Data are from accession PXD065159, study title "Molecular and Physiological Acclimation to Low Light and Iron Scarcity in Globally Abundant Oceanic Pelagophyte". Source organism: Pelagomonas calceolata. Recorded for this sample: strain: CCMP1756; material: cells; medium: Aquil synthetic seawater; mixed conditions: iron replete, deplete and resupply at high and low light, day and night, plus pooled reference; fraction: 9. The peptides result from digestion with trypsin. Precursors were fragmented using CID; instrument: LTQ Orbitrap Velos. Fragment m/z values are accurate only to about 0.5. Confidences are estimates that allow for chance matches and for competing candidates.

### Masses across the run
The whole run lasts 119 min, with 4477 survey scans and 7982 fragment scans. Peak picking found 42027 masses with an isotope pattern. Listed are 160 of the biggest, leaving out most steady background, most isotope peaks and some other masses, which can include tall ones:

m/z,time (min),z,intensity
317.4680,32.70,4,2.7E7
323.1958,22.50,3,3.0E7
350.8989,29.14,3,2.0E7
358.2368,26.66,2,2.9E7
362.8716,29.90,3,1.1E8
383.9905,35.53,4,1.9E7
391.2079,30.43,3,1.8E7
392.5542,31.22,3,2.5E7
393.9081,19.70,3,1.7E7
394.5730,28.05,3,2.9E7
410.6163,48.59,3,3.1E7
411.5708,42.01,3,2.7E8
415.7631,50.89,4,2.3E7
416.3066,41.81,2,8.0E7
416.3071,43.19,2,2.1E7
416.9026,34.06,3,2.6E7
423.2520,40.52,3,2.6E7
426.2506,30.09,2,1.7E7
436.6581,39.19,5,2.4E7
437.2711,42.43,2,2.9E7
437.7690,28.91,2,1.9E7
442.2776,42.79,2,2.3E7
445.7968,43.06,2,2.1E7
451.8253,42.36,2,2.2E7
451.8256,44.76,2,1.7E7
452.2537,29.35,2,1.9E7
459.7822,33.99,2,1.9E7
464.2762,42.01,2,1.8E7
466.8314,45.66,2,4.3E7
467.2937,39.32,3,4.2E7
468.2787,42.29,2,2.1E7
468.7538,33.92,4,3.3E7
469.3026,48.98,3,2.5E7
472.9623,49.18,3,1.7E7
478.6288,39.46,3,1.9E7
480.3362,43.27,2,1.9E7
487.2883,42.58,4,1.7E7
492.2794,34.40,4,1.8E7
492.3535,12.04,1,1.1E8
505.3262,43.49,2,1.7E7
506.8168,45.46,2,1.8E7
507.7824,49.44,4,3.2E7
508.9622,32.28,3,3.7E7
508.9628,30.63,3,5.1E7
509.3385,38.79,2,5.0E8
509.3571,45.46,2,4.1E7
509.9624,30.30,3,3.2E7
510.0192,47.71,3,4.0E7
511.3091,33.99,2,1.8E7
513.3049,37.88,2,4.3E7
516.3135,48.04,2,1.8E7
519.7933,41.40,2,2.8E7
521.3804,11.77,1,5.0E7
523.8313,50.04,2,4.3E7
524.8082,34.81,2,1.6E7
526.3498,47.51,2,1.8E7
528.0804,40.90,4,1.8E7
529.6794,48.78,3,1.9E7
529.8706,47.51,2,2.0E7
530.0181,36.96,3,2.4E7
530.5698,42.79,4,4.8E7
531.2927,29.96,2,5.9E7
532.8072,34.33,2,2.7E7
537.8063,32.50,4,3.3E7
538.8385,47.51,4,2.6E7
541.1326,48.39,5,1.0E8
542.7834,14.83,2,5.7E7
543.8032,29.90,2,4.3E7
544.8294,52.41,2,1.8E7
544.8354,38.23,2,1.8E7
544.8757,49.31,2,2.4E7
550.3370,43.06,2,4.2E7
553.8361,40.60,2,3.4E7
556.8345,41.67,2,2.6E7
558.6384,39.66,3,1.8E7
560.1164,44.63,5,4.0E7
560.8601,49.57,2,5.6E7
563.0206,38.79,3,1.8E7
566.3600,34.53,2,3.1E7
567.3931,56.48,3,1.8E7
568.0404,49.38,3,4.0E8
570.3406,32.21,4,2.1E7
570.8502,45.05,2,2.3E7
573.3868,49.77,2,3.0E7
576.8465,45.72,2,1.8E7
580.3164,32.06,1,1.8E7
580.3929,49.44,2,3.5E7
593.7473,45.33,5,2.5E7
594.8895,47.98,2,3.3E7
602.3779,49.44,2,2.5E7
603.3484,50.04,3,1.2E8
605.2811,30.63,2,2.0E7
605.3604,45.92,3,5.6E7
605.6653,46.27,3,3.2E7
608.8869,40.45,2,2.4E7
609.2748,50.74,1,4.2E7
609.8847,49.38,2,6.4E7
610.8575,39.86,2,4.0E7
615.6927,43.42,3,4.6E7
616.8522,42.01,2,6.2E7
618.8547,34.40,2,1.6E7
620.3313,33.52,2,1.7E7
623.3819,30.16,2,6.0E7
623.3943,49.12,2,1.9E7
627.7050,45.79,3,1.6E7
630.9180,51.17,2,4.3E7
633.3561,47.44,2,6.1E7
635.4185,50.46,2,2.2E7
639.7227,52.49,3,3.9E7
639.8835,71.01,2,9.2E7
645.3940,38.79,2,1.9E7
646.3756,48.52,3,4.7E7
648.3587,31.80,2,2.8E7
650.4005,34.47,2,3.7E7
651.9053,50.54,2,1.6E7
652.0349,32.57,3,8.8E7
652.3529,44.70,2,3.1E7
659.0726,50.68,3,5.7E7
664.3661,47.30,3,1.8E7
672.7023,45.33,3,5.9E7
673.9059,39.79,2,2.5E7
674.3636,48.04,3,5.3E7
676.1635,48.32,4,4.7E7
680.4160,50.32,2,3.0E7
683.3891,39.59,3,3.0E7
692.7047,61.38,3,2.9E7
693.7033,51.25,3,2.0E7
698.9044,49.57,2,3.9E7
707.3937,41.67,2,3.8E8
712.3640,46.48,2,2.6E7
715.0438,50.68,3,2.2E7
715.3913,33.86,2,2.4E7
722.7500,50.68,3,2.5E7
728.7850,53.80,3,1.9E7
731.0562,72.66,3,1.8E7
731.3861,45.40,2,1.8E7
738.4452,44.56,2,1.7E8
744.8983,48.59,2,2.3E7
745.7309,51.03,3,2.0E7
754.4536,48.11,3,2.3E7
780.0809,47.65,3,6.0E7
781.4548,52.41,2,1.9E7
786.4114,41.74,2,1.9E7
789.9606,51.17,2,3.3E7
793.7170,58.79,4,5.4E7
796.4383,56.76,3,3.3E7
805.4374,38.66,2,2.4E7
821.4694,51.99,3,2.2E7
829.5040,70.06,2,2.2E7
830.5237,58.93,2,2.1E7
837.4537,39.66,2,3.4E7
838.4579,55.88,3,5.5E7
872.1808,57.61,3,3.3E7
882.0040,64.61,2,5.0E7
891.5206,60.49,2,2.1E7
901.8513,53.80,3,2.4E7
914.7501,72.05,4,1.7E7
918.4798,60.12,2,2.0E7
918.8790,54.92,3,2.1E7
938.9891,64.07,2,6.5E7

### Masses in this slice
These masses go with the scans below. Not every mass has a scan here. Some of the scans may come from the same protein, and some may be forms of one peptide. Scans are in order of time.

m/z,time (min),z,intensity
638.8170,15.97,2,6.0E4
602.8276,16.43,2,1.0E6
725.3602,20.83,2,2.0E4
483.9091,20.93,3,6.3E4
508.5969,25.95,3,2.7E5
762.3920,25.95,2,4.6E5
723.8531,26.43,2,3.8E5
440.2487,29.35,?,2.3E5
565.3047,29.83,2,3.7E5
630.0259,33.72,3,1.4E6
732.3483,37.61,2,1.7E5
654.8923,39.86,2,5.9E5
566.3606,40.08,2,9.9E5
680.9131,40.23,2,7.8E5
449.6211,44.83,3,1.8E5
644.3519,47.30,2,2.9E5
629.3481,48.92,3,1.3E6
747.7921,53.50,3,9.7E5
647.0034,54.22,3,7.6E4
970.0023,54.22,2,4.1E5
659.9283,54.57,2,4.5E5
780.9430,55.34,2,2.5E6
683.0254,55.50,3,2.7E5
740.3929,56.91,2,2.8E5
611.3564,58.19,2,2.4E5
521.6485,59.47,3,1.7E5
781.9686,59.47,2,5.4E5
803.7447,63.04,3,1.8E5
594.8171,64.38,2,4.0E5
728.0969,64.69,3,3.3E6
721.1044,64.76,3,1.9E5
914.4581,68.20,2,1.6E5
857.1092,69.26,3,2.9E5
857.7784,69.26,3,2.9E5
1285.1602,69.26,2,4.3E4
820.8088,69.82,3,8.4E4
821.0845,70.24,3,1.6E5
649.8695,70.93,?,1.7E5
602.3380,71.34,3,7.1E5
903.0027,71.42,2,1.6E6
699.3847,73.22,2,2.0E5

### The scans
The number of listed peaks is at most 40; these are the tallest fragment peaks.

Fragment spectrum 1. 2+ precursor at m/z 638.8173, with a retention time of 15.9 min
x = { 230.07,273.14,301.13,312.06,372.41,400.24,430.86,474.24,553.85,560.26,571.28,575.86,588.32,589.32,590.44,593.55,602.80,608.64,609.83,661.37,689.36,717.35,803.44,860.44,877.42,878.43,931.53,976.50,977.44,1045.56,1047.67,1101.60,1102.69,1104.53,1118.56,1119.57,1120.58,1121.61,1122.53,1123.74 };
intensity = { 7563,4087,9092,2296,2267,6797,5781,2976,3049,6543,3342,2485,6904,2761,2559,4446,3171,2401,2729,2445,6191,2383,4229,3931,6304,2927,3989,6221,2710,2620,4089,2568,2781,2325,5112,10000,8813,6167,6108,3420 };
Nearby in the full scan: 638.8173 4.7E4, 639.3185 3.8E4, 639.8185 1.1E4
Candidate peptides:
#1 (+229.16)-AVC(+57.02)ENGANGR	very high, 99%
Peaks accounted for:
273.14,a1
301.13,b1
372.41,a2
400.24,b2
474.24,y5
560.26,b3
588.32,y6
589.32,y6 isotope
661.37,a4
689.36,b4
717.35,y7
803.44,b5
860.44,b6
877.42,y8
878.43,y8 isotope
931.53,b7
976.50,y9
977.44,y9 isotope
1045.56,b8
1102.69,b9

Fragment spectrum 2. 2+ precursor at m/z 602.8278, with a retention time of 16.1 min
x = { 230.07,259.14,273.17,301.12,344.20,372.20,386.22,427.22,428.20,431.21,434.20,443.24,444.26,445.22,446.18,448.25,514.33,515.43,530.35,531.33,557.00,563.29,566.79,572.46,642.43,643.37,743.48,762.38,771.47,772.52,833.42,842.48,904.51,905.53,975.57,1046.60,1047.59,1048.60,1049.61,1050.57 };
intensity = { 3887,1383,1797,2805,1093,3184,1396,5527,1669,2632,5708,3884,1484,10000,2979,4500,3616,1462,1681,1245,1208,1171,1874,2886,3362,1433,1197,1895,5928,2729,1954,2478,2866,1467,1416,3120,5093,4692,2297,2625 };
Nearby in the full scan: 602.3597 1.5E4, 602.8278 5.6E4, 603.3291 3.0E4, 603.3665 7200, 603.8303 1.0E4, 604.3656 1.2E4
Candidate peptides:
#1 (+229.16)-AAAAQEASTR	very high, 99%
Peaks accounted for:
259.14,y2-NH3
273.17,a1
301.12,b1
344.20,a2
372.20,b2
434.20,y4
443.24,b3
444.26,b3 isotope
514.33,b4
515.43,b4 isotope
563.29,y5
642.43,b5
643.37,b5 isotope
762.38,y7
771.47,b6
772.52,b6 isotope
833.42,y8
842.48,b7
904.51,y9
905.53,y9 isotope

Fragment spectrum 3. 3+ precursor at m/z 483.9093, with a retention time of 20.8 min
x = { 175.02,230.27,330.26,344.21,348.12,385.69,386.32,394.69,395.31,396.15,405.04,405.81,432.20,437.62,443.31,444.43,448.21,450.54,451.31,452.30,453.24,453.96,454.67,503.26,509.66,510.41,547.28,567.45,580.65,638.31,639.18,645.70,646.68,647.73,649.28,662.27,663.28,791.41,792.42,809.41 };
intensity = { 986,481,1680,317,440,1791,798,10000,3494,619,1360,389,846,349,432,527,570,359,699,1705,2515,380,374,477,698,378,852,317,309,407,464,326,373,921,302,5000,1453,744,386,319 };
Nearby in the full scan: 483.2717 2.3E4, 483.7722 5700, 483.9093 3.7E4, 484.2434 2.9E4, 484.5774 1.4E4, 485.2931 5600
Candidate peptides:
#1 (+229.16)-SDDDERQLSR	very high, 99%
Peaks accounted for:
175.02,y1
330.26,y5++
385.69,y6-H2O++
394.69,y6++
432.20,b2
452.30,y7++
503.26,y4
509.66,y8++
547.28,b3
567.45,y9++
638.31,b9++
662.27,b4
663.28,b4 isotope
791.41,b5
792.42,b5 isotope

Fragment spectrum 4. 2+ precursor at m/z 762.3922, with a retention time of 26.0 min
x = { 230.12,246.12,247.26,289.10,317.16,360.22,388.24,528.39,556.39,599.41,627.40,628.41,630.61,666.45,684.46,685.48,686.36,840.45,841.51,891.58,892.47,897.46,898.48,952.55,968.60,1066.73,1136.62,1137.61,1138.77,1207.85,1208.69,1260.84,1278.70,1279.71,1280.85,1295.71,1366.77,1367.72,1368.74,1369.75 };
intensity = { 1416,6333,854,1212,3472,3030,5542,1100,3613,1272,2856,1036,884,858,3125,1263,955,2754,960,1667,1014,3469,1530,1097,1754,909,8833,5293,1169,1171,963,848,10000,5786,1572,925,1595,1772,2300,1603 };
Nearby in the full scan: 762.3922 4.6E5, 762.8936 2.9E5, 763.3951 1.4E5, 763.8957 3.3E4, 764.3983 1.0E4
Candidate peptides:
#1 (+229.16)-SAPAAGPGGGGGPDAR	very high, 99%
Peaks accounted for:
246.12,y2
317.16,b1
360.22,a2
388.24,b2
528.39,a4
556.39,b4
599.41,a5
627.40,b5
628.41,b5 isotope
666.45,b6-H2O
684.46,b6
685.48,b6 isotope
686.36,y8
840.45,y10
841.51,y10 isotope
897.46,y11
898.48,y11 isotope
952.55,b10
968.60,y12
1066.73,b12
1136.62,y14
1137.61,y14 isotope
1278.70,b14
1279.71,b14 isotope

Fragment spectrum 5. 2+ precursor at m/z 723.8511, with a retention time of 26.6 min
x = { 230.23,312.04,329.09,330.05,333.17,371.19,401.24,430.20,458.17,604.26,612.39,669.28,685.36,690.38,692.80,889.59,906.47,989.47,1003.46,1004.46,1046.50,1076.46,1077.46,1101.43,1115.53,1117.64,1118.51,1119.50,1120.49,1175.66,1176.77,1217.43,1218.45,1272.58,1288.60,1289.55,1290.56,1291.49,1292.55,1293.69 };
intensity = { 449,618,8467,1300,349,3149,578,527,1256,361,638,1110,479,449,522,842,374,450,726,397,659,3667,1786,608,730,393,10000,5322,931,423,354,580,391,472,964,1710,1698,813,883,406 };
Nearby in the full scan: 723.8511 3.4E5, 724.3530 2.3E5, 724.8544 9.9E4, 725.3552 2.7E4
Candidate peptides:
#1 (+229.16)-GGGGPGGGYNDGPR	very high, 99%
Peaks accounted for:
312.04,y3-NH3
329.09,y3
401.24,b3
430.20,a4
458.17,b4
612.39,b6
669.28,b7
889.59,b9
989.47,y10
1003.46,b10
1004.46,b10 isotope
1046.50,y11
1101.43,b11-NH3
1118.51,b11
1119.50,b11 isotope
1175.66,b12
1176.77,b12 isotope
1272.58,b13

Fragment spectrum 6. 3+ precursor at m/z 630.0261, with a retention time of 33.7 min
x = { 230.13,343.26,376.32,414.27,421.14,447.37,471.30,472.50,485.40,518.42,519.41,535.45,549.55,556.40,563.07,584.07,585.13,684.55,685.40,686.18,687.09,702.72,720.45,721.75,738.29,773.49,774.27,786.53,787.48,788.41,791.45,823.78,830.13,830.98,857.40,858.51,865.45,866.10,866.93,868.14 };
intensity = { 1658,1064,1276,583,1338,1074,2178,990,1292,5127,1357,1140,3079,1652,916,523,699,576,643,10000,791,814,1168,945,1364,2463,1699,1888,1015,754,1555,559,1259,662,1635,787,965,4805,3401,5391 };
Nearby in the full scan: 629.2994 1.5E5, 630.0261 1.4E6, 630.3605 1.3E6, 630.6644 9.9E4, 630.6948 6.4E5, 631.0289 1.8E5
Candidate peptides:
#1 (+229.16)-LAAAAGRQEASDAAK(+229.16)	very high, 99%
Peaks accounted for:
343.26,b1
376.32,y1
414.27,b2
421.14,b7++
447.37,y2
485.40,b3
518.42,y3
519.41,y3 isotope
549.55,b9++
556.40,b4
585.13,b10++
684.55,b6
686.18,b12++
702.72,y12++
720.45,y5
721.75,b13++
738.29,y13++
773.49,y14++ or y6-H2O
791.45,y6

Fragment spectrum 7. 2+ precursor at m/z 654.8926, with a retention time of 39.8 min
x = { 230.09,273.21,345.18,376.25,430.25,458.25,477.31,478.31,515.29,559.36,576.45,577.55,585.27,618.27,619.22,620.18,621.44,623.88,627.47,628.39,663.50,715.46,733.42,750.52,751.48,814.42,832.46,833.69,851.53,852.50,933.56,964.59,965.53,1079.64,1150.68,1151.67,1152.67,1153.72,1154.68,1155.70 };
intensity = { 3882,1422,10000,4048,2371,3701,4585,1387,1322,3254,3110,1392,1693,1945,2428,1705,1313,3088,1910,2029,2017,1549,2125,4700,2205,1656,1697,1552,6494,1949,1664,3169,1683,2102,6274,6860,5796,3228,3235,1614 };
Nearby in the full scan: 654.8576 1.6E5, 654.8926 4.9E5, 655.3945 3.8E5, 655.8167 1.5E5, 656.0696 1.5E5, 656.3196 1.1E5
Candidate peptides:
#1 (+229.16)-DITSSVTK(+229.16)	very high, 99%
Peaks accounted for:
345.18,b1
376.25,y1
430.25,a2
458.25,b2
477.31,y2
478.31,y2 isotope
559.36,b3
576.45,y3
577.55,y3 isotope
628.39,b4-H2O
663.50,y4
715.46,b5-H2O
733.42,b5
750.52,y5
751.48,y5 isotope
814.42,b6-H2O
832.46,b6
851.53,y6
852.50,y6 isotope
933.56,b7
964.59,y7
965.53,y7 isotope

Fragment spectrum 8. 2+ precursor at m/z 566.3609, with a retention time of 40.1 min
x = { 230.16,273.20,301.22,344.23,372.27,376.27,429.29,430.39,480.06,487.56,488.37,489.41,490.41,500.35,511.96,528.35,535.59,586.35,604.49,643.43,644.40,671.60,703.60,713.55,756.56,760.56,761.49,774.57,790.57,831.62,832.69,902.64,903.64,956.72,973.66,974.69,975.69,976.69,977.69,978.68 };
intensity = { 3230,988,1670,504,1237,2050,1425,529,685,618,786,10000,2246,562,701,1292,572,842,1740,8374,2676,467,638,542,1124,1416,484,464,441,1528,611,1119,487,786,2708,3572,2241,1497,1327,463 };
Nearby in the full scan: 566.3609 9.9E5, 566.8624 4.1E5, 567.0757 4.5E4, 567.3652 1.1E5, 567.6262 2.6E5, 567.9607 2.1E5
Candidate peptides:
#1 (+229.16)-AAGVDLK(+229.16)	very high, 99%
Peaks accounted for:
273.20,a1
301.22,b1
344.23,a2
372.27,b2
376.27,y1
429.29,b3
430.39,b3 isotope
489.41,y2
490.41,y2 isotope
500.35,a4
528.35,b4
586.35,y3-H2O
604.49,y3
643.43,b5
644.40,b5 isotope
703.60,y4
756.56,b6
760.56,y5
761.49,y5 isotope
831.62,y6
832.69,y6 isotope

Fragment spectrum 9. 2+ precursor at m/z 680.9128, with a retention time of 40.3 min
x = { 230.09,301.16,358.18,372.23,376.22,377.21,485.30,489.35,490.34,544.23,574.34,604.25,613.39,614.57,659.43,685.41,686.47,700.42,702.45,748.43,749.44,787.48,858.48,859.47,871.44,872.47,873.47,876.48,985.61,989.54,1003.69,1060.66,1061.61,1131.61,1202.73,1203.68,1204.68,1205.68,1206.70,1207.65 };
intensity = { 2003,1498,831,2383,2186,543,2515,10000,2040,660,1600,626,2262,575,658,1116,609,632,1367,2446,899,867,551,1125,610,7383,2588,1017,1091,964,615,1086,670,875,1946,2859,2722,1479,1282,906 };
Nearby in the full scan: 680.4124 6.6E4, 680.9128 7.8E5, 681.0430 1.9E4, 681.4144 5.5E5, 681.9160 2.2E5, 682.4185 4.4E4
Candidate peptides:
#1 (+229.16)-AALQSGDIK(+229.16)	very high, 99%
Peaks accounted for:
301.16,b1
358.18,y1-H2O
372.23,b2
376.22,y1
377.21,y1 isotope
485.30,b3
489.35,y2
490.34,y2 isotope
604.25,y3
613.39,b4
614.57,b4 isotope
700.42,b5
748.43,y5
749.44,y5 isotope
858.48,y6-H2O
859.47,y6-NH3
872.47,b7
873.47,b7 isotope
876.48,y6
985.61,b8
989.54,y7
1060.66,y8
1061.61,y8 isotope

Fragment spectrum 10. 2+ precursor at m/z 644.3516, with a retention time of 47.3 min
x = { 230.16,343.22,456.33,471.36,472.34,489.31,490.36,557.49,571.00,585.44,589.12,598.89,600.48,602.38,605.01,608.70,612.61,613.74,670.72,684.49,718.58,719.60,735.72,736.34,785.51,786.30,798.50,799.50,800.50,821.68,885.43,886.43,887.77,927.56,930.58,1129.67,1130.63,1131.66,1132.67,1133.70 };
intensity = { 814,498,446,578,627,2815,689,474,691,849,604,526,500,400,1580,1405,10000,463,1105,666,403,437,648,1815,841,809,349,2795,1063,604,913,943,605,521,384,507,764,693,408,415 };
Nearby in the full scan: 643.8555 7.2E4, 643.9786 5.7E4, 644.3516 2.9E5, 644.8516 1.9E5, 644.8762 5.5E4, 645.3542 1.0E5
Candidate peptides:
#1 (+229.16)-QNIVDQWR	moderate, 75%
Peaks accounted for:
471.36,y3-H2O
472.34,b2
489.31,y3
490.36,y3 isotope
557.49,a3
585.44,b3
684.49,b4
798.50,y6-H2O
799.50,b5
800.50,b5 isotope
927.56,b6
930.58,y7

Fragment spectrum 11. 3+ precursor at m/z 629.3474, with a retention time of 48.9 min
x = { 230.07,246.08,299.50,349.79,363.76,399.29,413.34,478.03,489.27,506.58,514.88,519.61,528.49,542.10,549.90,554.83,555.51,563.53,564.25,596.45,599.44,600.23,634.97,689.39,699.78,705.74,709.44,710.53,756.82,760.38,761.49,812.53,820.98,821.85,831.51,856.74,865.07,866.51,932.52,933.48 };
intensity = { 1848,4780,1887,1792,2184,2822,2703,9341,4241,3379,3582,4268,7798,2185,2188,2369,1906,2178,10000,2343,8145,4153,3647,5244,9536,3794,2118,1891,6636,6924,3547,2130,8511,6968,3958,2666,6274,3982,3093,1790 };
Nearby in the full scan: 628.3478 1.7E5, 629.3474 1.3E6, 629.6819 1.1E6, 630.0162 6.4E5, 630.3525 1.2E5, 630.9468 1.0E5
Candidate peptides:
#1 (+229.16)-IRNLVETAAAENEAR	very high, 99%
Peaks accounted for:
246.08,y2
363.76,b4++
413.34,b5++
478.03,b6++
489.27,y4
528.49,b7++
554.83,b8-H2O++
564.25,b8++
596.45,b3-NH3
599.44,b9++
634.97,b10++
689.39,y6
699.78,b11++
709.44,b4-NH3
756.82,b12++
760.38,y7
761.49,y7 isotope
820.98,b13++
831.51,y8
856.74,b14++
932.52,y9
933.48,y9 isotope

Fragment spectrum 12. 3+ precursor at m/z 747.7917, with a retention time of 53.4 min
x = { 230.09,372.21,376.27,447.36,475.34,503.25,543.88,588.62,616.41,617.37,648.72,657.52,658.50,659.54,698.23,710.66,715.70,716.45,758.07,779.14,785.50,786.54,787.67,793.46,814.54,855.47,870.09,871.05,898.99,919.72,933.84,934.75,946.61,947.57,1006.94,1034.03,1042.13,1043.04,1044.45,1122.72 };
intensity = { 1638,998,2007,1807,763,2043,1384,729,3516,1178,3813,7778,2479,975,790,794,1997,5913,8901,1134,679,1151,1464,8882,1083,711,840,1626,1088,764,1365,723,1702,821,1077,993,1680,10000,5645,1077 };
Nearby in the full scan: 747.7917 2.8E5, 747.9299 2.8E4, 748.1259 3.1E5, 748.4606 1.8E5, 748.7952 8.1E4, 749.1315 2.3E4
Candidate peptides:
#1 (+229.16)-GSELLGC(+57.02)PLK(+229.16)APLAK(+229.16)	very high, 99%
Peaks accounted for:
376.27,y1
447.36,y2
475.34,a3
503.25,b3
543.88,y6++
616.41,b4
617.37,b4 isotope
648.72,y8++
657.52,y4
658.50,y4 isotope
710.66,y5-H2O
786.54,b6
793.46,b11++
870.09,y12++
933.84,b14++
946.61,b7
947.57,b7 isotope

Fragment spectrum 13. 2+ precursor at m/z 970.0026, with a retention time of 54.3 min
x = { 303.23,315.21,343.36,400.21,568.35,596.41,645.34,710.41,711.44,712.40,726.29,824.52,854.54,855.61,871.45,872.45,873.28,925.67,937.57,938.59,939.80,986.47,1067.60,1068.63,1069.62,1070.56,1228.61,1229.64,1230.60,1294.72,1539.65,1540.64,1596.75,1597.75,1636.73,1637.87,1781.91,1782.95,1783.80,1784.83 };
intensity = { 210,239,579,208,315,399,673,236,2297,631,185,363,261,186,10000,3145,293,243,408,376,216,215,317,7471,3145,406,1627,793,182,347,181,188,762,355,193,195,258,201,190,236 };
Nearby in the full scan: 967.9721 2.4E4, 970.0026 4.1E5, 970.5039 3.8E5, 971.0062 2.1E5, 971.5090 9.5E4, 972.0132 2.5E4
Candidate peptides:
#1 (+229.16)-IGPVDLEDPENVEQR	very high, 99%
Peaks accounted for:
303.23,y2
315.21,a1
343.36,b1
400.21,b2
568.35,a4
596.41,b4
645.34,y5
711.44,b5
712.40,b5 isotope
824.52,b6
854.54,y7-NH3
871.45,y7
872.45,y7 isotope
925.67,a7
986.47,y8
1068.63,b8
1069.62,b8 isotope
1228.61,y10
1229.64,y10 isotope
1294.72,b10
1596.75,y14
1597.75,y14 isotope

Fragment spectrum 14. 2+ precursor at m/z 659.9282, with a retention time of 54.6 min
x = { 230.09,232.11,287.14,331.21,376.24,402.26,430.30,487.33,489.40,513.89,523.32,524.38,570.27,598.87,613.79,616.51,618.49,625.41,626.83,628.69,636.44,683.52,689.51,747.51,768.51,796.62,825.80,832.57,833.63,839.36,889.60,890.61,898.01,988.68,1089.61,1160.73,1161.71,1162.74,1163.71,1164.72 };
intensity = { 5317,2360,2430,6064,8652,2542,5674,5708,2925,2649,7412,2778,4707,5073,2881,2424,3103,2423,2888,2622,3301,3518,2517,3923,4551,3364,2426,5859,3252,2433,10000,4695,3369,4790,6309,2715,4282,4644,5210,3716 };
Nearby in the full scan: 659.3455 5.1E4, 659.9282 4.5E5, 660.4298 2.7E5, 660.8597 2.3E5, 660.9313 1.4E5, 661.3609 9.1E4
Candidate peptides:
#1 (+229.16)-TVGPVLFK(+229.16)	very high, 99%
Peaks accounted for:
331.21,b1
376.24,y1
402.26,a2
430.30,b2
487.33,b3
523.32,y2
524.38,y2 isotope
618.49,y3-H2O
636.44,y3
683.52,b5
796.62,b6
832.57,y5
833.63,y5 isotope
889.60,y6
890.61,y6 isotope
988.68,y7

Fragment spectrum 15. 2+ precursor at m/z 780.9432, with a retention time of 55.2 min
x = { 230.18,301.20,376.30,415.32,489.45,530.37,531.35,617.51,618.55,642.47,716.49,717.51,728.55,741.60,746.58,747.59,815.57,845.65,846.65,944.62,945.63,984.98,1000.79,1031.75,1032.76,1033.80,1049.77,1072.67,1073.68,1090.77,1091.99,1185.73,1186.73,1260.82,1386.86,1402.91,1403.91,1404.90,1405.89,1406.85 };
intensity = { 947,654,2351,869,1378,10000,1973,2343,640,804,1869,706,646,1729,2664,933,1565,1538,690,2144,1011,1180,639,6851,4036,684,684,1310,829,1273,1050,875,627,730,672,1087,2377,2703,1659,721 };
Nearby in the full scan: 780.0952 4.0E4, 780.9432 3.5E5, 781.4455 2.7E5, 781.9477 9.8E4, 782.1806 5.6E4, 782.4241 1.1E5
Candidate peptides:
#1 (+229.16)-ANDWVEQLK(+229.16)	very high, 99%
Peaks accounted for:
301.20,b1
376.30,y1
415.32,b2
489.45,y2
530.37,b3
531.35,b3 isotope
617.51,y3
618.55,y3 isotope
716.49,b4
717.51,b4 isotope
728.55,y4-H2O
746.58,y4
747.59,y4 isotope
815.57,b5
845.65,y5
846.65,y5 isotope
944.62,b6
945.63,b6 isotope
1031.75,y6
1032.76,y6 isotope
1072.67,b7
1073.68,b7 isotope
1185.73,b8
1186.73,b8 isotope
1260.82,y8

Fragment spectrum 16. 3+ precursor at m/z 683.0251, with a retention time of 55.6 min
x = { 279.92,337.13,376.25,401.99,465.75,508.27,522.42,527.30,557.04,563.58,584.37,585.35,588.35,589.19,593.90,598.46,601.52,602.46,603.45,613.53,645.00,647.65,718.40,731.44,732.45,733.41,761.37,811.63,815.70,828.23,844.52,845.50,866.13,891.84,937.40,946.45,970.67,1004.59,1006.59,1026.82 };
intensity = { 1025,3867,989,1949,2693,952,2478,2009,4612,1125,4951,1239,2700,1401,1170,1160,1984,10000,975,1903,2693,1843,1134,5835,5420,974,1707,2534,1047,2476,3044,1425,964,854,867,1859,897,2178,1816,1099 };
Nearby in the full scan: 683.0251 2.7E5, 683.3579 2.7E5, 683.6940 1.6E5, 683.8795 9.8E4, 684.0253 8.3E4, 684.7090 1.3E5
Candidate peptides:
#1 (+229.16)-RGDDEQLC(+57.02)IFGPLAAR	very high, 99%
Peaks accounted for:
279.92,b3++
337.13,b4++
401.99,b5++
465.75,b6++
522.42,b7++
527.30,y5
584.37,y6
585.35,y6 isotope
602.46,b8++
731.44,y7
844.52,y8
845.50,y8 isotope
866.13,b13++
1004.59,y9

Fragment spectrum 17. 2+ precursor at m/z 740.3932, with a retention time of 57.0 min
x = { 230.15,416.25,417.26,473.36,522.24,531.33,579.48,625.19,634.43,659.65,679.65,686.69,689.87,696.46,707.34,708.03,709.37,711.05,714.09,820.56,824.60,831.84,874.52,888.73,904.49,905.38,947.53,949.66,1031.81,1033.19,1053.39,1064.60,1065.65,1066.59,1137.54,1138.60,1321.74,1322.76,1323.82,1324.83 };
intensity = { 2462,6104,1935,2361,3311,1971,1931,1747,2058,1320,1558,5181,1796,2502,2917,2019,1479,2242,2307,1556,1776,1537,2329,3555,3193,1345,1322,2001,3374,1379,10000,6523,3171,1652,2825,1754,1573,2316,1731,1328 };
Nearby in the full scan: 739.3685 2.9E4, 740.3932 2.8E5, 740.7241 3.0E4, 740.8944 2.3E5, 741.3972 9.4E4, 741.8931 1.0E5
Candidate peptides:
#1 (+229.16)-IAGYWEDGLAR	very high, 99%
Peaks accounted for:
416.25,y4
417.26,y4 isotope
531.33,y5
634.43,b4
820.56,b5
949.66,b6
1064.60,b7
1065.65,b7 isotope
1137.54,y10
1138.60,y10 isotope

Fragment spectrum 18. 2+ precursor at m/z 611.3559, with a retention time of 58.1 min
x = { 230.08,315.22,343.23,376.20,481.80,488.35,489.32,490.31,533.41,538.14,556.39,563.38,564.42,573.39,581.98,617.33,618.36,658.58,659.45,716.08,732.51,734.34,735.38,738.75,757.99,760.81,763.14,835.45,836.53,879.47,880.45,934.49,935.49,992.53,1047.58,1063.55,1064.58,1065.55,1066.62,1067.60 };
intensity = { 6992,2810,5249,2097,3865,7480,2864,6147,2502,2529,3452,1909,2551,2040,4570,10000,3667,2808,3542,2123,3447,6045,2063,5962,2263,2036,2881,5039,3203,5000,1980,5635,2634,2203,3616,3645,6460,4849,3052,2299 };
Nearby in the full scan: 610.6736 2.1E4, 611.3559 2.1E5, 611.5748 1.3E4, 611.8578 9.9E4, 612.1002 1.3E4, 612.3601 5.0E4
Candidate peptides:
#1 (+229.16)-LFDETVLR	very high, 99%
Peaks accounted for:
315.22,a1
343.23,b1
488.35,y4
489.32,y4 isotope
490.31,b2
617.33,y5
618.36,y5 isotope
732.51,y6
734.34,b4
735.38,b4 isotope
835.45,b5
836.53,b5 isotope
879.47,y7
880.45,y7 isotope
934.49,b6
935.49,b6 isotope
1047.58,b7

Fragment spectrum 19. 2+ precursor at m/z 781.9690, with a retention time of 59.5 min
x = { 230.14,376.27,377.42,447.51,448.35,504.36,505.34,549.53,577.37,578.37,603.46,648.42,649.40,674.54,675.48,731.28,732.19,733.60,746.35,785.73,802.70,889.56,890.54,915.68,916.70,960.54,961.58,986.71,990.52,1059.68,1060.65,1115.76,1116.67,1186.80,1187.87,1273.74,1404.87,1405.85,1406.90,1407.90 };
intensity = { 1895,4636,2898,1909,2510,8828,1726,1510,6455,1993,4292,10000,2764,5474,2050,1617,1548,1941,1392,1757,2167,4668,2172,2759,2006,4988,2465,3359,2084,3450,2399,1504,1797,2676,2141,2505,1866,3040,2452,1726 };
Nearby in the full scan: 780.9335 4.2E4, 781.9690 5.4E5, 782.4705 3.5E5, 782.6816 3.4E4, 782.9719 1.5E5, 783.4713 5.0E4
Candidate peptides:
#1 (+229.16)-FAEALQAVGAK(+229.16)	very high, 99%
Peaks accounted for:
376.27,y1
447.51,y2
448.35,b2
504.36,y3
505.34,y3 isotope
549.53,a3 or y9-H2O++
577.37,b3
578.37,b3 isotope
603.46,y4
648.42,b4
649.40,b4 isotope
674.54,y5
675.48,y5 isotope
802.70,y6
889.56,b6
890.54,b6 isotope
915.68,y7
916.70,y7 isotope
960.54,b7
961.58,b7 isotope
986.71,y8
1059.68,b8
1060.65,b8 isotope
1115.76,y9
1116.67,b9
1186.80,y10
1187.87,y10 isotope

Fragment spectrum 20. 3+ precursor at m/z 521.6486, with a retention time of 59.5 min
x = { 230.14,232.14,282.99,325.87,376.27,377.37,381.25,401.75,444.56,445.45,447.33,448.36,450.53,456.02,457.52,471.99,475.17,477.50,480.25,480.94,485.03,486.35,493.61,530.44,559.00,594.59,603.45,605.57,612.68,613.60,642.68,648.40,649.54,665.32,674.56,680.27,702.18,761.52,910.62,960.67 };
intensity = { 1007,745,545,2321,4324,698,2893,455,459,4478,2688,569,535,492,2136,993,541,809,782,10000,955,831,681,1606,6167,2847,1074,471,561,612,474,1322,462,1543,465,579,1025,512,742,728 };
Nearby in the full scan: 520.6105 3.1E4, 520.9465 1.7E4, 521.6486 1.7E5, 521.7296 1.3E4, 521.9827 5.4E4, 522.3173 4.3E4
Same neutral mass as scan 19, at another charge and at about the same time. The peaks in common include scan 19's b4, b7, y1, y2, y4 and y5.
Candidate peptides:
#1 (+229.16)-FAEALQAVGAK(+229.16)	very high, 99%
Peaks accounted for:
376.27,y1
381.25,b5++
401.75,y6++
445.45,b6++
447.33,y2
471.99,b7-H2O++
480.94,b7++
486.35,y3-H2O
530.44,b8++
559.00,b9++
594.59,b10++
603.45,y4
648.40,b4
649.54,b4 isotope
674.56,y5
761.52,b5
960.67,b7

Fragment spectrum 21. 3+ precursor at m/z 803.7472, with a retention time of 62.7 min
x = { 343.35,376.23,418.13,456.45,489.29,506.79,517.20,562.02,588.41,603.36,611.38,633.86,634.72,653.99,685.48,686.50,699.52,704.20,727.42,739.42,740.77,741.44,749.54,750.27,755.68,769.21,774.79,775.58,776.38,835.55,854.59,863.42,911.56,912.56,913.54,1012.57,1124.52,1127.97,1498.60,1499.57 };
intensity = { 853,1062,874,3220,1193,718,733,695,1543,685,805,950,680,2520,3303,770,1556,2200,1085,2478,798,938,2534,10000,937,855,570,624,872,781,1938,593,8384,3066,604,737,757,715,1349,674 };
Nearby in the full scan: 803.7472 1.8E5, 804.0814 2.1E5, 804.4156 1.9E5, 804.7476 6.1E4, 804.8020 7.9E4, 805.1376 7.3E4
Candidate peptides:
#1 (+229.16)-MLEMEC(+57.02)TC(+57.02)LTPEPVLK(+229.16)	very high, 99%
Peaks accounted for:
343.35,y4++
376.23,y1
456.45,y6++
489.29,y2
506.79,y7++
588.41,y3
603.36,b3
633.86,b8-H2O++
685.48,y4
686.50,y4 isotope
699.52,b9++
740.77,b10-H2O++
750.27,b10++
863.42,b5
911.56,y6
912.56,y6 isotope
1012.57,y7
1124.52,b7
1498.60,b10
1499.57,b10 isotope

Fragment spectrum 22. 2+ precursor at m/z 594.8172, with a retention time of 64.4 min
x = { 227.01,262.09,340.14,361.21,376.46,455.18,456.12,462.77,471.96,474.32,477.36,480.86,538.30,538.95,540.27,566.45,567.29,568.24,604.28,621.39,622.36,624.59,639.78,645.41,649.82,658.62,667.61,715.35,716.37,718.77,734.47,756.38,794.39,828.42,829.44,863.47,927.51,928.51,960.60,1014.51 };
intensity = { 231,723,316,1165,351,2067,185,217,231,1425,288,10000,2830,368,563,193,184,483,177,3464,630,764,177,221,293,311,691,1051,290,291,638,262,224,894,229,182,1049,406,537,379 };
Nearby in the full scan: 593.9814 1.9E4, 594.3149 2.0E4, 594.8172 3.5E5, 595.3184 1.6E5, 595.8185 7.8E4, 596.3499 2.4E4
Candidate peptides:
#1 (+42.01)-ADPEIFIVSR	very high, 99%
Peaks accounted for:
262.09,y2
361.21,y3
455.18,b4
456.12,b4 isotope
474.32,y4
480.86,y8++
538.30,y9++
540.27,a5
568.24,b5
621.39,y5
622.36,y5 isotope
715.35,b6
734.47,y6
828.42,b7
829.44,b7 isotope
863.47,y7
927.51,b8
928.51,b8 isotope
960.60,y8
1014.51,b9

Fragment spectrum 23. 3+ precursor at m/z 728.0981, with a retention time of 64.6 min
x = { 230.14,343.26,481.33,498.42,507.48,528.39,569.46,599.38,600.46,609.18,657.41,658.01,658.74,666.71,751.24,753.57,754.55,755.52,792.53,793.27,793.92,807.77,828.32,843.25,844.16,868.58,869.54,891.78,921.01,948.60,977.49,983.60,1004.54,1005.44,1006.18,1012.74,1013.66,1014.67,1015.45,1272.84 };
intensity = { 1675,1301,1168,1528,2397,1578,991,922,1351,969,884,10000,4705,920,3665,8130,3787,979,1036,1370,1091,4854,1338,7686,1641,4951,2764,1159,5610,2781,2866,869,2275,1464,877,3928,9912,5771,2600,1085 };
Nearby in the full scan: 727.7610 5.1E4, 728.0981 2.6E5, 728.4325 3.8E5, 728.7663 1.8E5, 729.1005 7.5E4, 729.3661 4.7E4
Candidate peptides:
#1 (+229.16)-LGQAGK(+229.16)WDDALAPLLR	very high, 99%
Peaks accounted for:
343.26,b1
481.33,y4-NH3
498.42,y4
507.48,b6++
528.39,b3
569.46,y5
599.38,b4
600.46,b7++
658.01,b8++
751.24,b10++
753.57,y7
754.55,y7 isotope
792.53,y12++
807.77,b11++
828.32,y13++
843.25,b12++
868.58,y8
869.54,y8 isotope
891.78,b13++
921.01,y15++
983.60,y9
1004.54,b15++
1013.66,b6
1014.67,b6 isotope

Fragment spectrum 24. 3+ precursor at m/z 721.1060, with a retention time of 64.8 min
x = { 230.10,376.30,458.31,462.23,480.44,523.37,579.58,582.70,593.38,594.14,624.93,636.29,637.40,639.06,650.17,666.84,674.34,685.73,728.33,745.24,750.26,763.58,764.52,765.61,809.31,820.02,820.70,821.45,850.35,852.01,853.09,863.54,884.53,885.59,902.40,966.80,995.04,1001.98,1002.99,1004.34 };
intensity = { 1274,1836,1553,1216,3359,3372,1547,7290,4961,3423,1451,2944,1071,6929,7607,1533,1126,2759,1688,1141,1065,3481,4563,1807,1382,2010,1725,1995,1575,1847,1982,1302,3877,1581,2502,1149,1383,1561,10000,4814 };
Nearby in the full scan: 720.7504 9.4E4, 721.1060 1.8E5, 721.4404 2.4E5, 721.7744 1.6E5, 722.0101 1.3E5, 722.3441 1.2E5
Candidate peptides:
#1 (+229.16)-EWGK(+229.16)PELVGALFK(+229.16)	very high, 99%
Peaks accounted for:
376.30,y1
480.44,b4++
523.37,y2
593.38,b6++
636.29,y3
637.40,y3 isotope
650.17,b7++
728.33,b9++
763.58,b10++
764.52,y5
765.61,y5 isotope
809.31,y11++
820.02,b11++
863.54,y6
884.53,b12-H2O++
902.40,y12++

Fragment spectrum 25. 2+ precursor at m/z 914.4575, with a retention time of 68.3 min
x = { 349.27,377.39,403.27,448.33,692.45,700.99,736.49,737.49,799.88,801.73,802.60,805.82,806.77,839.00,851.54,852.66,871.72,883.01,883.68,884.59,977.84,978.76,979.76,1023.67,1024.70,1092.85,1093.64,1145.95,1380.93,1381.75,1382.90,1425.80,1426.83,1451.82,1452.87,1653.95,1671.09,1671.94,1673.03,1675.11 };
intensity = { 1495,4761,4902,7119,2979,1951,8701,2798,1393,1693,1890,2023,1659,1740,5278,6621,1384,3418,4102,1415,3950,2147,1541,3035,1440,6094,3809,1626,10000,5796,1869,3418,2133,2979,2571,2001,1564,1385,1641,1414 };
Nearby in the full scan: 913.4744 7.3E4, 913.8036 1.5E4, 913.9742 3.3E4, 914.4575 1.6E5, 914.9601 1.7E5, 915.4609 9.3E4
Candidate peptides:
#1 (+229.16)-FAPFIGDDFADVER	very high, 99%
Peaks accounted for:
349.27,a1
377.39,b1
403.27,y3
448.33,b2
692.45,b4
736.49,y6
737.49,y6 isotope
805.82,b5
851.54,y7
977.84,b7
978.76,b7 isotope
1023.67,y9
1024.70,y9 isotope
1092.85,b8
1380.93,y12
1381.75,y12 isotope
1425.80,b11
1426.83,b11 isotope
1451.82,y13
1452.87,y13 isotope
1653.95,b13

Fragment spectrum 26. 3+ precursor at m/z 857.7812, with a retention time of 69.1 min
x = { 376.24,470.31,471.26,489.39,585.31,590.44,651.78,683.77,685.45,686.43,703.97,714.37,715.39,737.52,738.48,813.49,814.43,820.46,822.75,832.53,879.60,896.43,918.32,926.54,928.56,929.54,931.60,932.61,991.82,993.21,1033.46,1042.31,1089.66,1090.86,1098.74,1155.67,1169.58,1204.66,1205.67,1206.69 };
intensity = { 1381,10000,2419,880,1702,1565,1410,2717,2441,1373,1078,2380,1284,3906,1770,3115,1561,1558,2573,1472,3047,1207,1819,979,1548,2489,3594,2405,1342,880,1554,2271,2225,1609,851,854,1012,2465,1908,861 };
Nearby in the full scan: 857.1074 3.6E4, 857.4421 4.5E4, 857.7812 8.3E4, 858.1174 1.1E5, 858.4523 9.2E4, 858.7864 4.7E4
Candidate peptides:
#1 (+229.16)-TPAWFVGTDPLGDGLVEDPPTR as its M+2 isotope	very high, 99%
Peaks accounted for:
470.31,y4
471.26,y4 isotope
585.31,y5
683.77,y13++
685.45,b4
686.43,b4 isotope
714.37,y6
715.39,y6 isotope
813.49,y7
814.43,y7 isotope
822.75,b14++
832.53,b5
926.54,y8
928.56,b16++
931.60,b6
932.61,b6 isotope
993.21,b17++
1089.66,b8
1090.86,b8 isotope
1155.67,y11
1204.66,b9
1205.67,b9 isotope

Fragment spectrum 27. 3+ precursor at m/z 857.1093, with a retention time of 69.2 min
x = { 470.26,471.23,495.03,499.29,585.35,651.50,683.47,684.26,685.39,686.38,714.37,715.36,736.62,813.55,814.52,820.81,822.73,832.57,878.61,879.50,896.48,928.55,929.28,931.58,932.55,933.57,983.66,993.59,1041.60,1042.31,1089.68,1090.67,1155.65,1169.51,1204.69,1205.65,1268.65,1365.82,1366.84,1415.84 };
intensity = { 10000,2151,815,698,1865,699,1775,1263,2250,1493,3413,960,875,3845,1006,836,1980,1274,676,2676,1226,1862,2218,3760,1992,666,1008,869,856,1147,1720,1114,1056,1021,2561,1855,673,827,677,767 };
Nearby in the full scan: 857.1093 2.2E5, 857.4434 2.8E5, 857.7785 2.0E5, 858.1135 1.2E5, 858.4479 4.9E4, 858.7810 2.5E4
Candidate peptides:
#1 (+229.16)-TPAWFVGTDPLGDGLVEDPPTR	very high, 99%
Peaks accounted for:
470.26,y4
471.23,y4 isotope
495.03,b7++
499.29,b3
585.35,y5
651.50,b10++
683.47,y13++
685.39,b4
714.37,y6
715.36,y6 isotope
736.62,b12++
813.55,y7
822.73,b14++
832.57,b5
928.55,b16++
931.58,b6
932.55,b6 isotope
983.66,y9
1041.60,b18-H2O++
1089.68,b8
1090.67,b8 isotope
1155.65,y11
1204.69,b9
1205.65,b9 isotope
1268.65,y12
1365.82,y13
1366.84,y13 isotope

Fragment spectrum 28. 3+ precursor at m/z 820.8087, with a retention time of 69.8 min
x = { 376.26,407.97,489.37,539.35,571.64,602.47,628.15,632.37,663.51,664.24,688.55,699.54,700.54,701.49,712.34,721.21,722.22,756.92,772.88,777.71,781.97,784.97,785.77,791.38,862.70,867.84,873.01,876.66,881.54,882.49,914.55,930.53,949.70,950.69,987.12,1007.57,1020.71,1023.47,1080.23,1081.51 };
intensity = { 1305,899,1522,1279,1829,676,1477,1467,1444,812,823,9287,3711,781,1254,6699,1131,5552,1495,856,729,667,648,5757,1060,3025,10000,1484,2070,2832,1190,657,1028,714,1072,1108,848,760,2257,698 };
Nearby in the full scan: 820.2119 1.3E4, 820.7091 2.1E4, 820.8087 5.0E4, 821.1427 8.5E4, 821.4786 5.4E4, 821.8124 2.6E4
Candidate peptides:
#1 (+229.16)-ALREDVVELADASYPILK(+229.16)	very high, 99%
Peaks accounted for:
376.26,y1
407.97,b5++
489.37,y2
571.64,b8++
602.47,y3
628.15,b9++
663.51,b10++
699.54,y4
700.54,y4 isotope
721.21,b11++
862.70,y5
881.54,y14++ or b14++
949.70,y6
950.69,y6 isotope
1020.71,y7

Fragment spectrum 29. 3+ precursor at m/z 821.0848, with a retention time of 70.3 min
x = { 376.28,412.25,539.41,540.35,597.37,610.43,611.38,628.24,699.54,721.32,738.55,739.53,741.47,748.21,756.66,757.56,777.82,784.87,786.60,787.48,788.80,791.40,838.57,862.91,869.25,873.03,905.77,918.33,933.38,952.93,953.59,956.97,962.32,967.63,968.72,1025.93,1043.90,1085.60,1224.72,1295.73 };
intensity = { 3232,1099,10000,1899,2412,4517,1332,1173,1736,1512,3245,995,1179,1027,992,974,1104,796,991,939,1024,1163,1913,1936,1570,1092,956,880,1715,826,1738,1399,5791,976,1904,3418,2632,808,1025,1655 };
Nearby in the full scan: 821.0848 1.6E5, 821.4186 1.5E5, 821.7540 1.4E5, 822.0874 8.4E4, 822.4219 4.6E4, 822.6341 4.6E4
Candidate peptides:
#1 (+42.01)-AANLNAQLEQEAGEELQAYK(+229.16)	very high, 99%
Peaks accounted for:
376.28,y1
412.25,b4
539.41,y2
540.35,y2 isotope
597.37,b6
610.43,y3
611.38,y3 isotope
738.55,y4
739.53,y4 isotope
741.47,b14++
748.21,y11++
838.57,b8
862.91,b16++
869.25,y13++
933.38,y14++
962.32,b18++
967.63,b9
968.72,y15++
1025.93,y16++
1043.90,b19++
1224.72,b11
1295.73,b12

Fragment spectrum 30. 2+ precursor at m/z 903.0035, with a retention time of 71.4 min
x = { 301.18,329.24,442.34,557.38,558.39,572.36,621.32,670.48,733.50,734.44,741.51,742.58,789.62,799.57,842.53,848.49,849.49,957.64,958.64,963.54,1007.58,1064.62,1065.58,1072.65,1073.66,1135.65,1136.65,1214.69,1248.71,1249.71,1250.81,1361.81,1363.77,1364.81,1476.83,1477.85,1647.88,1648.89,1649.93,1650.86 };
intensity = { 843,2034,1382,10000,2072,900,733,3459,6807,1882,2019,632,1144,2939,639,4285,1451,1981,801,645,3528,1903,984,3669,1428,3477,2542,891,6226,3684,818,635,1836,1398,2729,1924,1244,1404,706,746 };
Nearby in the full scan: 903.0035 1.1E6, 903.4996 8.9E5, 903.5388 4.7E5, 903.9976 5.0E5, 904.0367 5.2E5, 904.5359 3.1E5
Candidate peptides:
#1 (+229.16)-VIDIATDDAAFVLGR	very high, 99%
Peaks accounted for:
301.18,a1
329.24,b1
442.34,b2
557.38,b3
558.39,b3 isotope
670.48,b4
733.50,y7
734.44,y7 isotope
741.51,b5
742.58,b5 isotope
842.53,b6
848.49,y8
849.49,y8 isotope
957.64,b7
958.64,b7 isotope
963.54,y9
1064.62,y10
1065.58,y10 isotope
1072.65,b8
1073.66,b8 isotope
1135.65,y11
1136.65,y11 isotope
1214.69,b10
1248.71,y12
1249.71,y12 isotope
1361.81,b11
1363.77,y13
1364.81,y13 isotope
1476.83,y14
1477.85,y14 isotope

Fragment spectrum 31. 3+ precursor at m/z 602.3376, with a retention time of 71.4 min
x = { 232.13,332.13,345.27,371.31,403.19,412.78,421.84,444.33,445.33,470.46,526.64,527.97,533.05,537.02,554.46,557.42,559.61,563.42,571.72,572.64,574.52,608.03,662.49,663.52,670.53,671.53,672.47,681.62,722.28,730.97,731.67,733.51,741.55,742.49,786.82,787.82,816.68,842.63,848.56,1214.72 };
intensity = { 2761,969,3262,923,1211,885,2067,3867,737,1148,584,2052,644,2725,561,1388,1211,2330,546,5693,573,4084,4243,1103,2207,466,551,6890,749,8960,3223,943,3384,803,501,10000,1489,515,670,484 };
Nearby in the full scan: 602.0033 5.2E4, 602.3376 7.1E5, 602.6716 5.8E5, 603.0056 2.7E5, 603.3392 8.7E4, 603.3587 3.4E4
Same neutral mass as scan 30, at another charge and at about the same time. Recurring here: that scan's b3, b4, b5, b6, b10, y7 and y8.
Candidate peptides:
#1 (+229.16)-VIDIATDDAAFVLGR	very high, 99%
Peaks accounted for:
232.13,y2
345.27,y3
371.31,b5++
421.84,b6++
444.33,y4
445.33,y4 isotope
470.46,b7-H2O++
527.97,b8-H2O++
533.05,y10++
537.02,b8++
557.42,b3
563.42,b9-H2O++
572.64,b9++
574.52,y5-NH3
608.03,b10++
662.49,y6
663.52,y6 isotope
670.53,b4
671.53,b4 isotope
672.47,b11-H2O++
681.62,b11++
730.97,b12++
733.51,y7
741.55,b5
742.49,b5 isotope
787.82,b13++
842.63,b6
848.56,y8
1214.72,b10

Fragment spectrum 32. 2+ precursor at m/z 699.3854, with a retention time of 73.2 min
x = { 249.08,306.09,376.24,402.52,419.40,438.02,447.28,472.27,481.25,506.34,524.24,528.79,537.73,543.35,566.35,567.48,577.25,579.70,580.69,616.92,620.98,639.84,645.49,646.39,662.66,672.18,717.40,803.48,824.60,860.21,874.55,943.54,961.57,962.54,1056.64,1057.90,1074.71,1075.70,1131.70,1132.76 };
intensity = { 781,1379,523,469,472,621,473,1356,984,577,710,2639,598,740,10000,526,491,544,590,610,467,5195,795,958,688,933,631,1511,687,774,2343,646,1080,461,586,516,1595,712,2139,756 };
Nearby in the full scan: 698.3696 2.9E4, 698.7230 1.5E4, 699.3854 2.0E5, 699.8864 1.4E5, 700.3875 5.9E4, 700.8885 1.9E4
Candidate peptides:
#1 (+229.16)-NQAFLASLGFT	very high, 99%
Peaks accounted for:
249.08,y2-H2O
306.09,y3-H2O
472.27,b2
506.34,y5-H2O
524.24,y5
543.35,b3
577.25,y6-H2O
803.48,b5
874.55,b6
943.54,b7-H2O
961.57,b7
962.54,b7 isotope
1056.64,b8-H2O
1074.71,b8
1075.70,b8 isotope
1131.70,b9
1132.76,b9 isotope

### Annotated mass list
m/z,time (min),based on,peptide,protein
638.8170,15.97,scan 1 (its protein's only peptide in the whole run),(+229.16)-AVC(+57.02)ENGANGR,Uncharacterized protein (A0A7S4EBN4) (rests on one peptide)
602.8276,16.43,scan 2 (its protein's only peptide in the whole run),(+229.16)-AAAAQEASTR,Enhancer of mRNA-decapping protein 4 C-terminal domain-containing protein (A0A8J2SZC1) (rests on one peptide)
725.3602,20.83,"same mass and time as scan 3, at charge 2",(+229.16)-SDDDERQLSR,Uncharacterized protein (A0A7S4A5V8)
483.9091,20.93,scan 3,(+229.16)-SDDDERQLSR,Uncharacterized protein (A0A7S4A5V8)
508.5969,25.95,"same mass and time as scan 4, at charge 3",(+229.16)-SAPAAGPGGGGGPDAR,IFT81 calponin homology domain-containing protein (A0A8J2X415)
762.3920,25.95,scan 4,(+229.16)-SAPAAGPGGGGGPDAR,IFT81 calponin homology domain-containing protein (A0A8J2X415)
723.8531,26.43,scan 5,(+229.16)-GGGGPGGGYNDGPR,K Homology domain-containing protein (A0A8J2SWE1)
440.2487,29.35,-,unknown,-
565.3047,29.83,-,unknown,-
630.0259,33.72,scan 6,(+229.16)-LAAAAGRQEASDAAK(+229.16),IFT81 calponin homology domain-containing protein (A0A8J2X415)
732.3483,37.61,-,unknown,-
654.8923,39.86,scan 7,(+229.16)-DITSSVTK(+229.16),Uncharacterized protein (A0A7S4A5V8)
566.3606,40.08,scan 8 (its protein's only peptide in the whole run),(+229.16)-AAGVDLK(+229.16),Uncharacterized protein (A0A7S4A6I8) (rests on one peptide)
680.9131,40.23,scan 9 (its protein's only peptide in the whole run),(+229.16)-AALQSGDIK(+229.16),DDT domain-containing protein (A0A7S4E8T5) (rests on one peptide)
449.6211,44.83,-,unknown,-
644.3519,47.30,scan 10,(+229.16)-QNIVDQWR (uncertain),"glycine--tRNA ligase (A0A8J2WNC0), if the peptide is right"
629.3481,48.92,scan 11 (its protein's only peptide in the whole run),(+229.16)-IRNLVETAAAENEAR,FACT complex subunit SSRP1 (A0A8J2WQK6) (rests on one peptide)
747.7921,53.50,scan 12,(+229.16)-GSELLGC(+57.02)PLK(+229.16)APLAK(+229.16),leucine--tRNA ligase (A0A7S3ZVS9)
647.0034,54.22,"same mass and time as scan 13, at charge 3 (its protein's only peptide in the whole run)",(+229.16)-IGPVDLEDPENVEQR,NAD(P)-binding domain-containing protein (A0A7S3ZPY1) (rests on one peptide)
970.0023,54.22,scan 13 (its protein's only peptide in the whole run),(+229.16)-IGPVDLEDPENVEQR,NAD(P)-binding domain-containing protein (A0A7S3ZPY1) (rests on one peptide)
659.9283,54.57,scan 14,(+229.16)-TVGPVLFK(+229.16),Prefoldin subunit 6 (A0A8J2SZE8)
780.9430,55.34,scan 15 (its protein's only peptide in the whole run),(+229.16)-ANDWVEQLK(+229.16),Flavodoxin-like domain-containing protein (A0A8J2WVX7) (rests on one peptide)
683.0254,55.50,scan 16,(+229.16)-RGDDEQLC(+57.02)IFGPLAAR,K Homology domain-containing protein (A0A8J2SWE1)
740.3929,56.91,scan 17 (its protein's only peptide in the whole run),(+229.16)-IAGYWEDGLAR,Glucosidase II subunit alpha (A0A8J2SDJ4) (rests on one peptide)
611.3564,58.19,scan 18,(+229.16)-LFDETVLR,glycine--tRNA ligase (A0A8J2WNC0)
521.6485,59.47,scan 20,(+229.16)-FAEALQAVGAK(+229.16),AMP-dependent synthetase/ligase domain-containing protein (A0A7S4A077)
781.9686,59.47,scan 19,(+229.16)-FAEALQAVGAK(+229.16),AMP-dependent synthetase/ligase domain-containing protein (A0A7S4A077)
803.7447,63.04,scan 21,(+229.16)-MLEMEC(+57.02)TC(+57.02)LTPEPVLK(+229.16),glycine--tRNA ligase (A0A8J2WNC0)
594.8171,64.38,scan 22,(+42.01)-ADPEIFIVSR,IFT81 calponin homology domain-containing protein (A0A8J2X415)
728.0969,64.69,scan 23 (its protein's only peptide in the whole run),(+229.16)-LGQAGK(+229.16)WDDALAPLLR,Tetratricopeptide repeat protein (A0A8J2WYH1) (rests on one peptide)
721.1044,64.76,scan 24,(+229.16)-EWGK(+229.16)PELVGALFK(+229.16),leucine--tRNA ligase (A0A7S3ZVS9)
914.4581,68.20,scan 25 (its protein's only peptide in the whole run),(+229.16)-FAPFIGDDFADVER,ubiquitinyl hydrolase 1 (A0A8J2WXS9) (rests on one peptide)
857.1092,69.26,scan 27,(+229.16)-TPAWFVGTDPLGDGLVEDPPTR,Uncharacterized protein (A0A7S4A5V8)
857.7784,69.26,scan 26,(+229.16)-TPAWFVGTDPLGDGLVEDPPTR as its M+2 isotope,Uncharacterized protein (A0A7S4A5V8)
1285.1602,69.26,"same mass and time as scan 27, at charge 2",(+229.16)-TPAWFVGTDPLGDGLVEDPPTR,Uncharacterized protein (A0A7S4A5V8)
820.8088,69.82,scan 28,(+229.16)-ALREDVVELADASYPILK(+229.16),Uncharacterized protein (A0A8J2SPE7)
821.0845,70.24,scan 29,(+42.01)-AANLNAQLEQEAGEELQAYK(+229.16),Prefoldin subunit 6 (A0A8J2SZE8)
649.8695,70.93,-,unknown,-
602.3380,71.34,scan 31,(+229.16)-VIDIATDDAAFVLGR,K Homology domain-containing protein (A0A8J2SWE1)
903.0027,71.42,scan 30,(+229.16)-VIDIATDDAAFVLGR,K Homology domain-containing protein (A0A8J2SWE1)
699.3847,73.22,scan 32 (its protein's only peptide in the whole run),(+229.16)-NQAFLASLGFT,Bromo domain-containing protein (A0A8J2X2U7) (rests on one peptide)

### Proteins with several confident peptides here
- Scans 3, 7, 26 and 27: 3 peptides of Uncharacterized protein (PCAL00307_LOCUS20225, A0A7S4A5V8). These scans cover residues 94-115, 151-158 and 240-249 of its 365 residues.
- Scans 4, 6 and 22: 3 peptides of IFT81 calponin homology domain-containing protein (PECAL_4P08300, A0A8J2X415). These scans cover residues 2-11, 375-390 and 457-471 of its 672 residues.
- Scans 5, 16, 30 and 31: 3 peptides of K Homology domain-containing protein (PECAL_6P03750, A0A8J2SWE1). These scans cover residues 49-63, 168-183 and 380-393 of its 494 residues.
- Scans 12 and 24: 2 peptides of leucine--tRNA ligase (PCAL00307_LOCUS11062, A0A7S3ZVS9). These scans cover residues 358-385 of its 1108 residues.
- Scans 14 and 29: 2 peptides of Prefoldin subunit 6 (PECAL_6P04310, A0A8J2SZE8). These scans cover residues 2-21 and 62-69 of its 138 residues.
- Scans 18 and 21: 2 peptides of glycine--tRNA ligase (PECAL_4P13450, A0A8J2WNC0). These scans cover residues 98-105 and 150-165 of its 726 residues. Scan 10 may belong here too.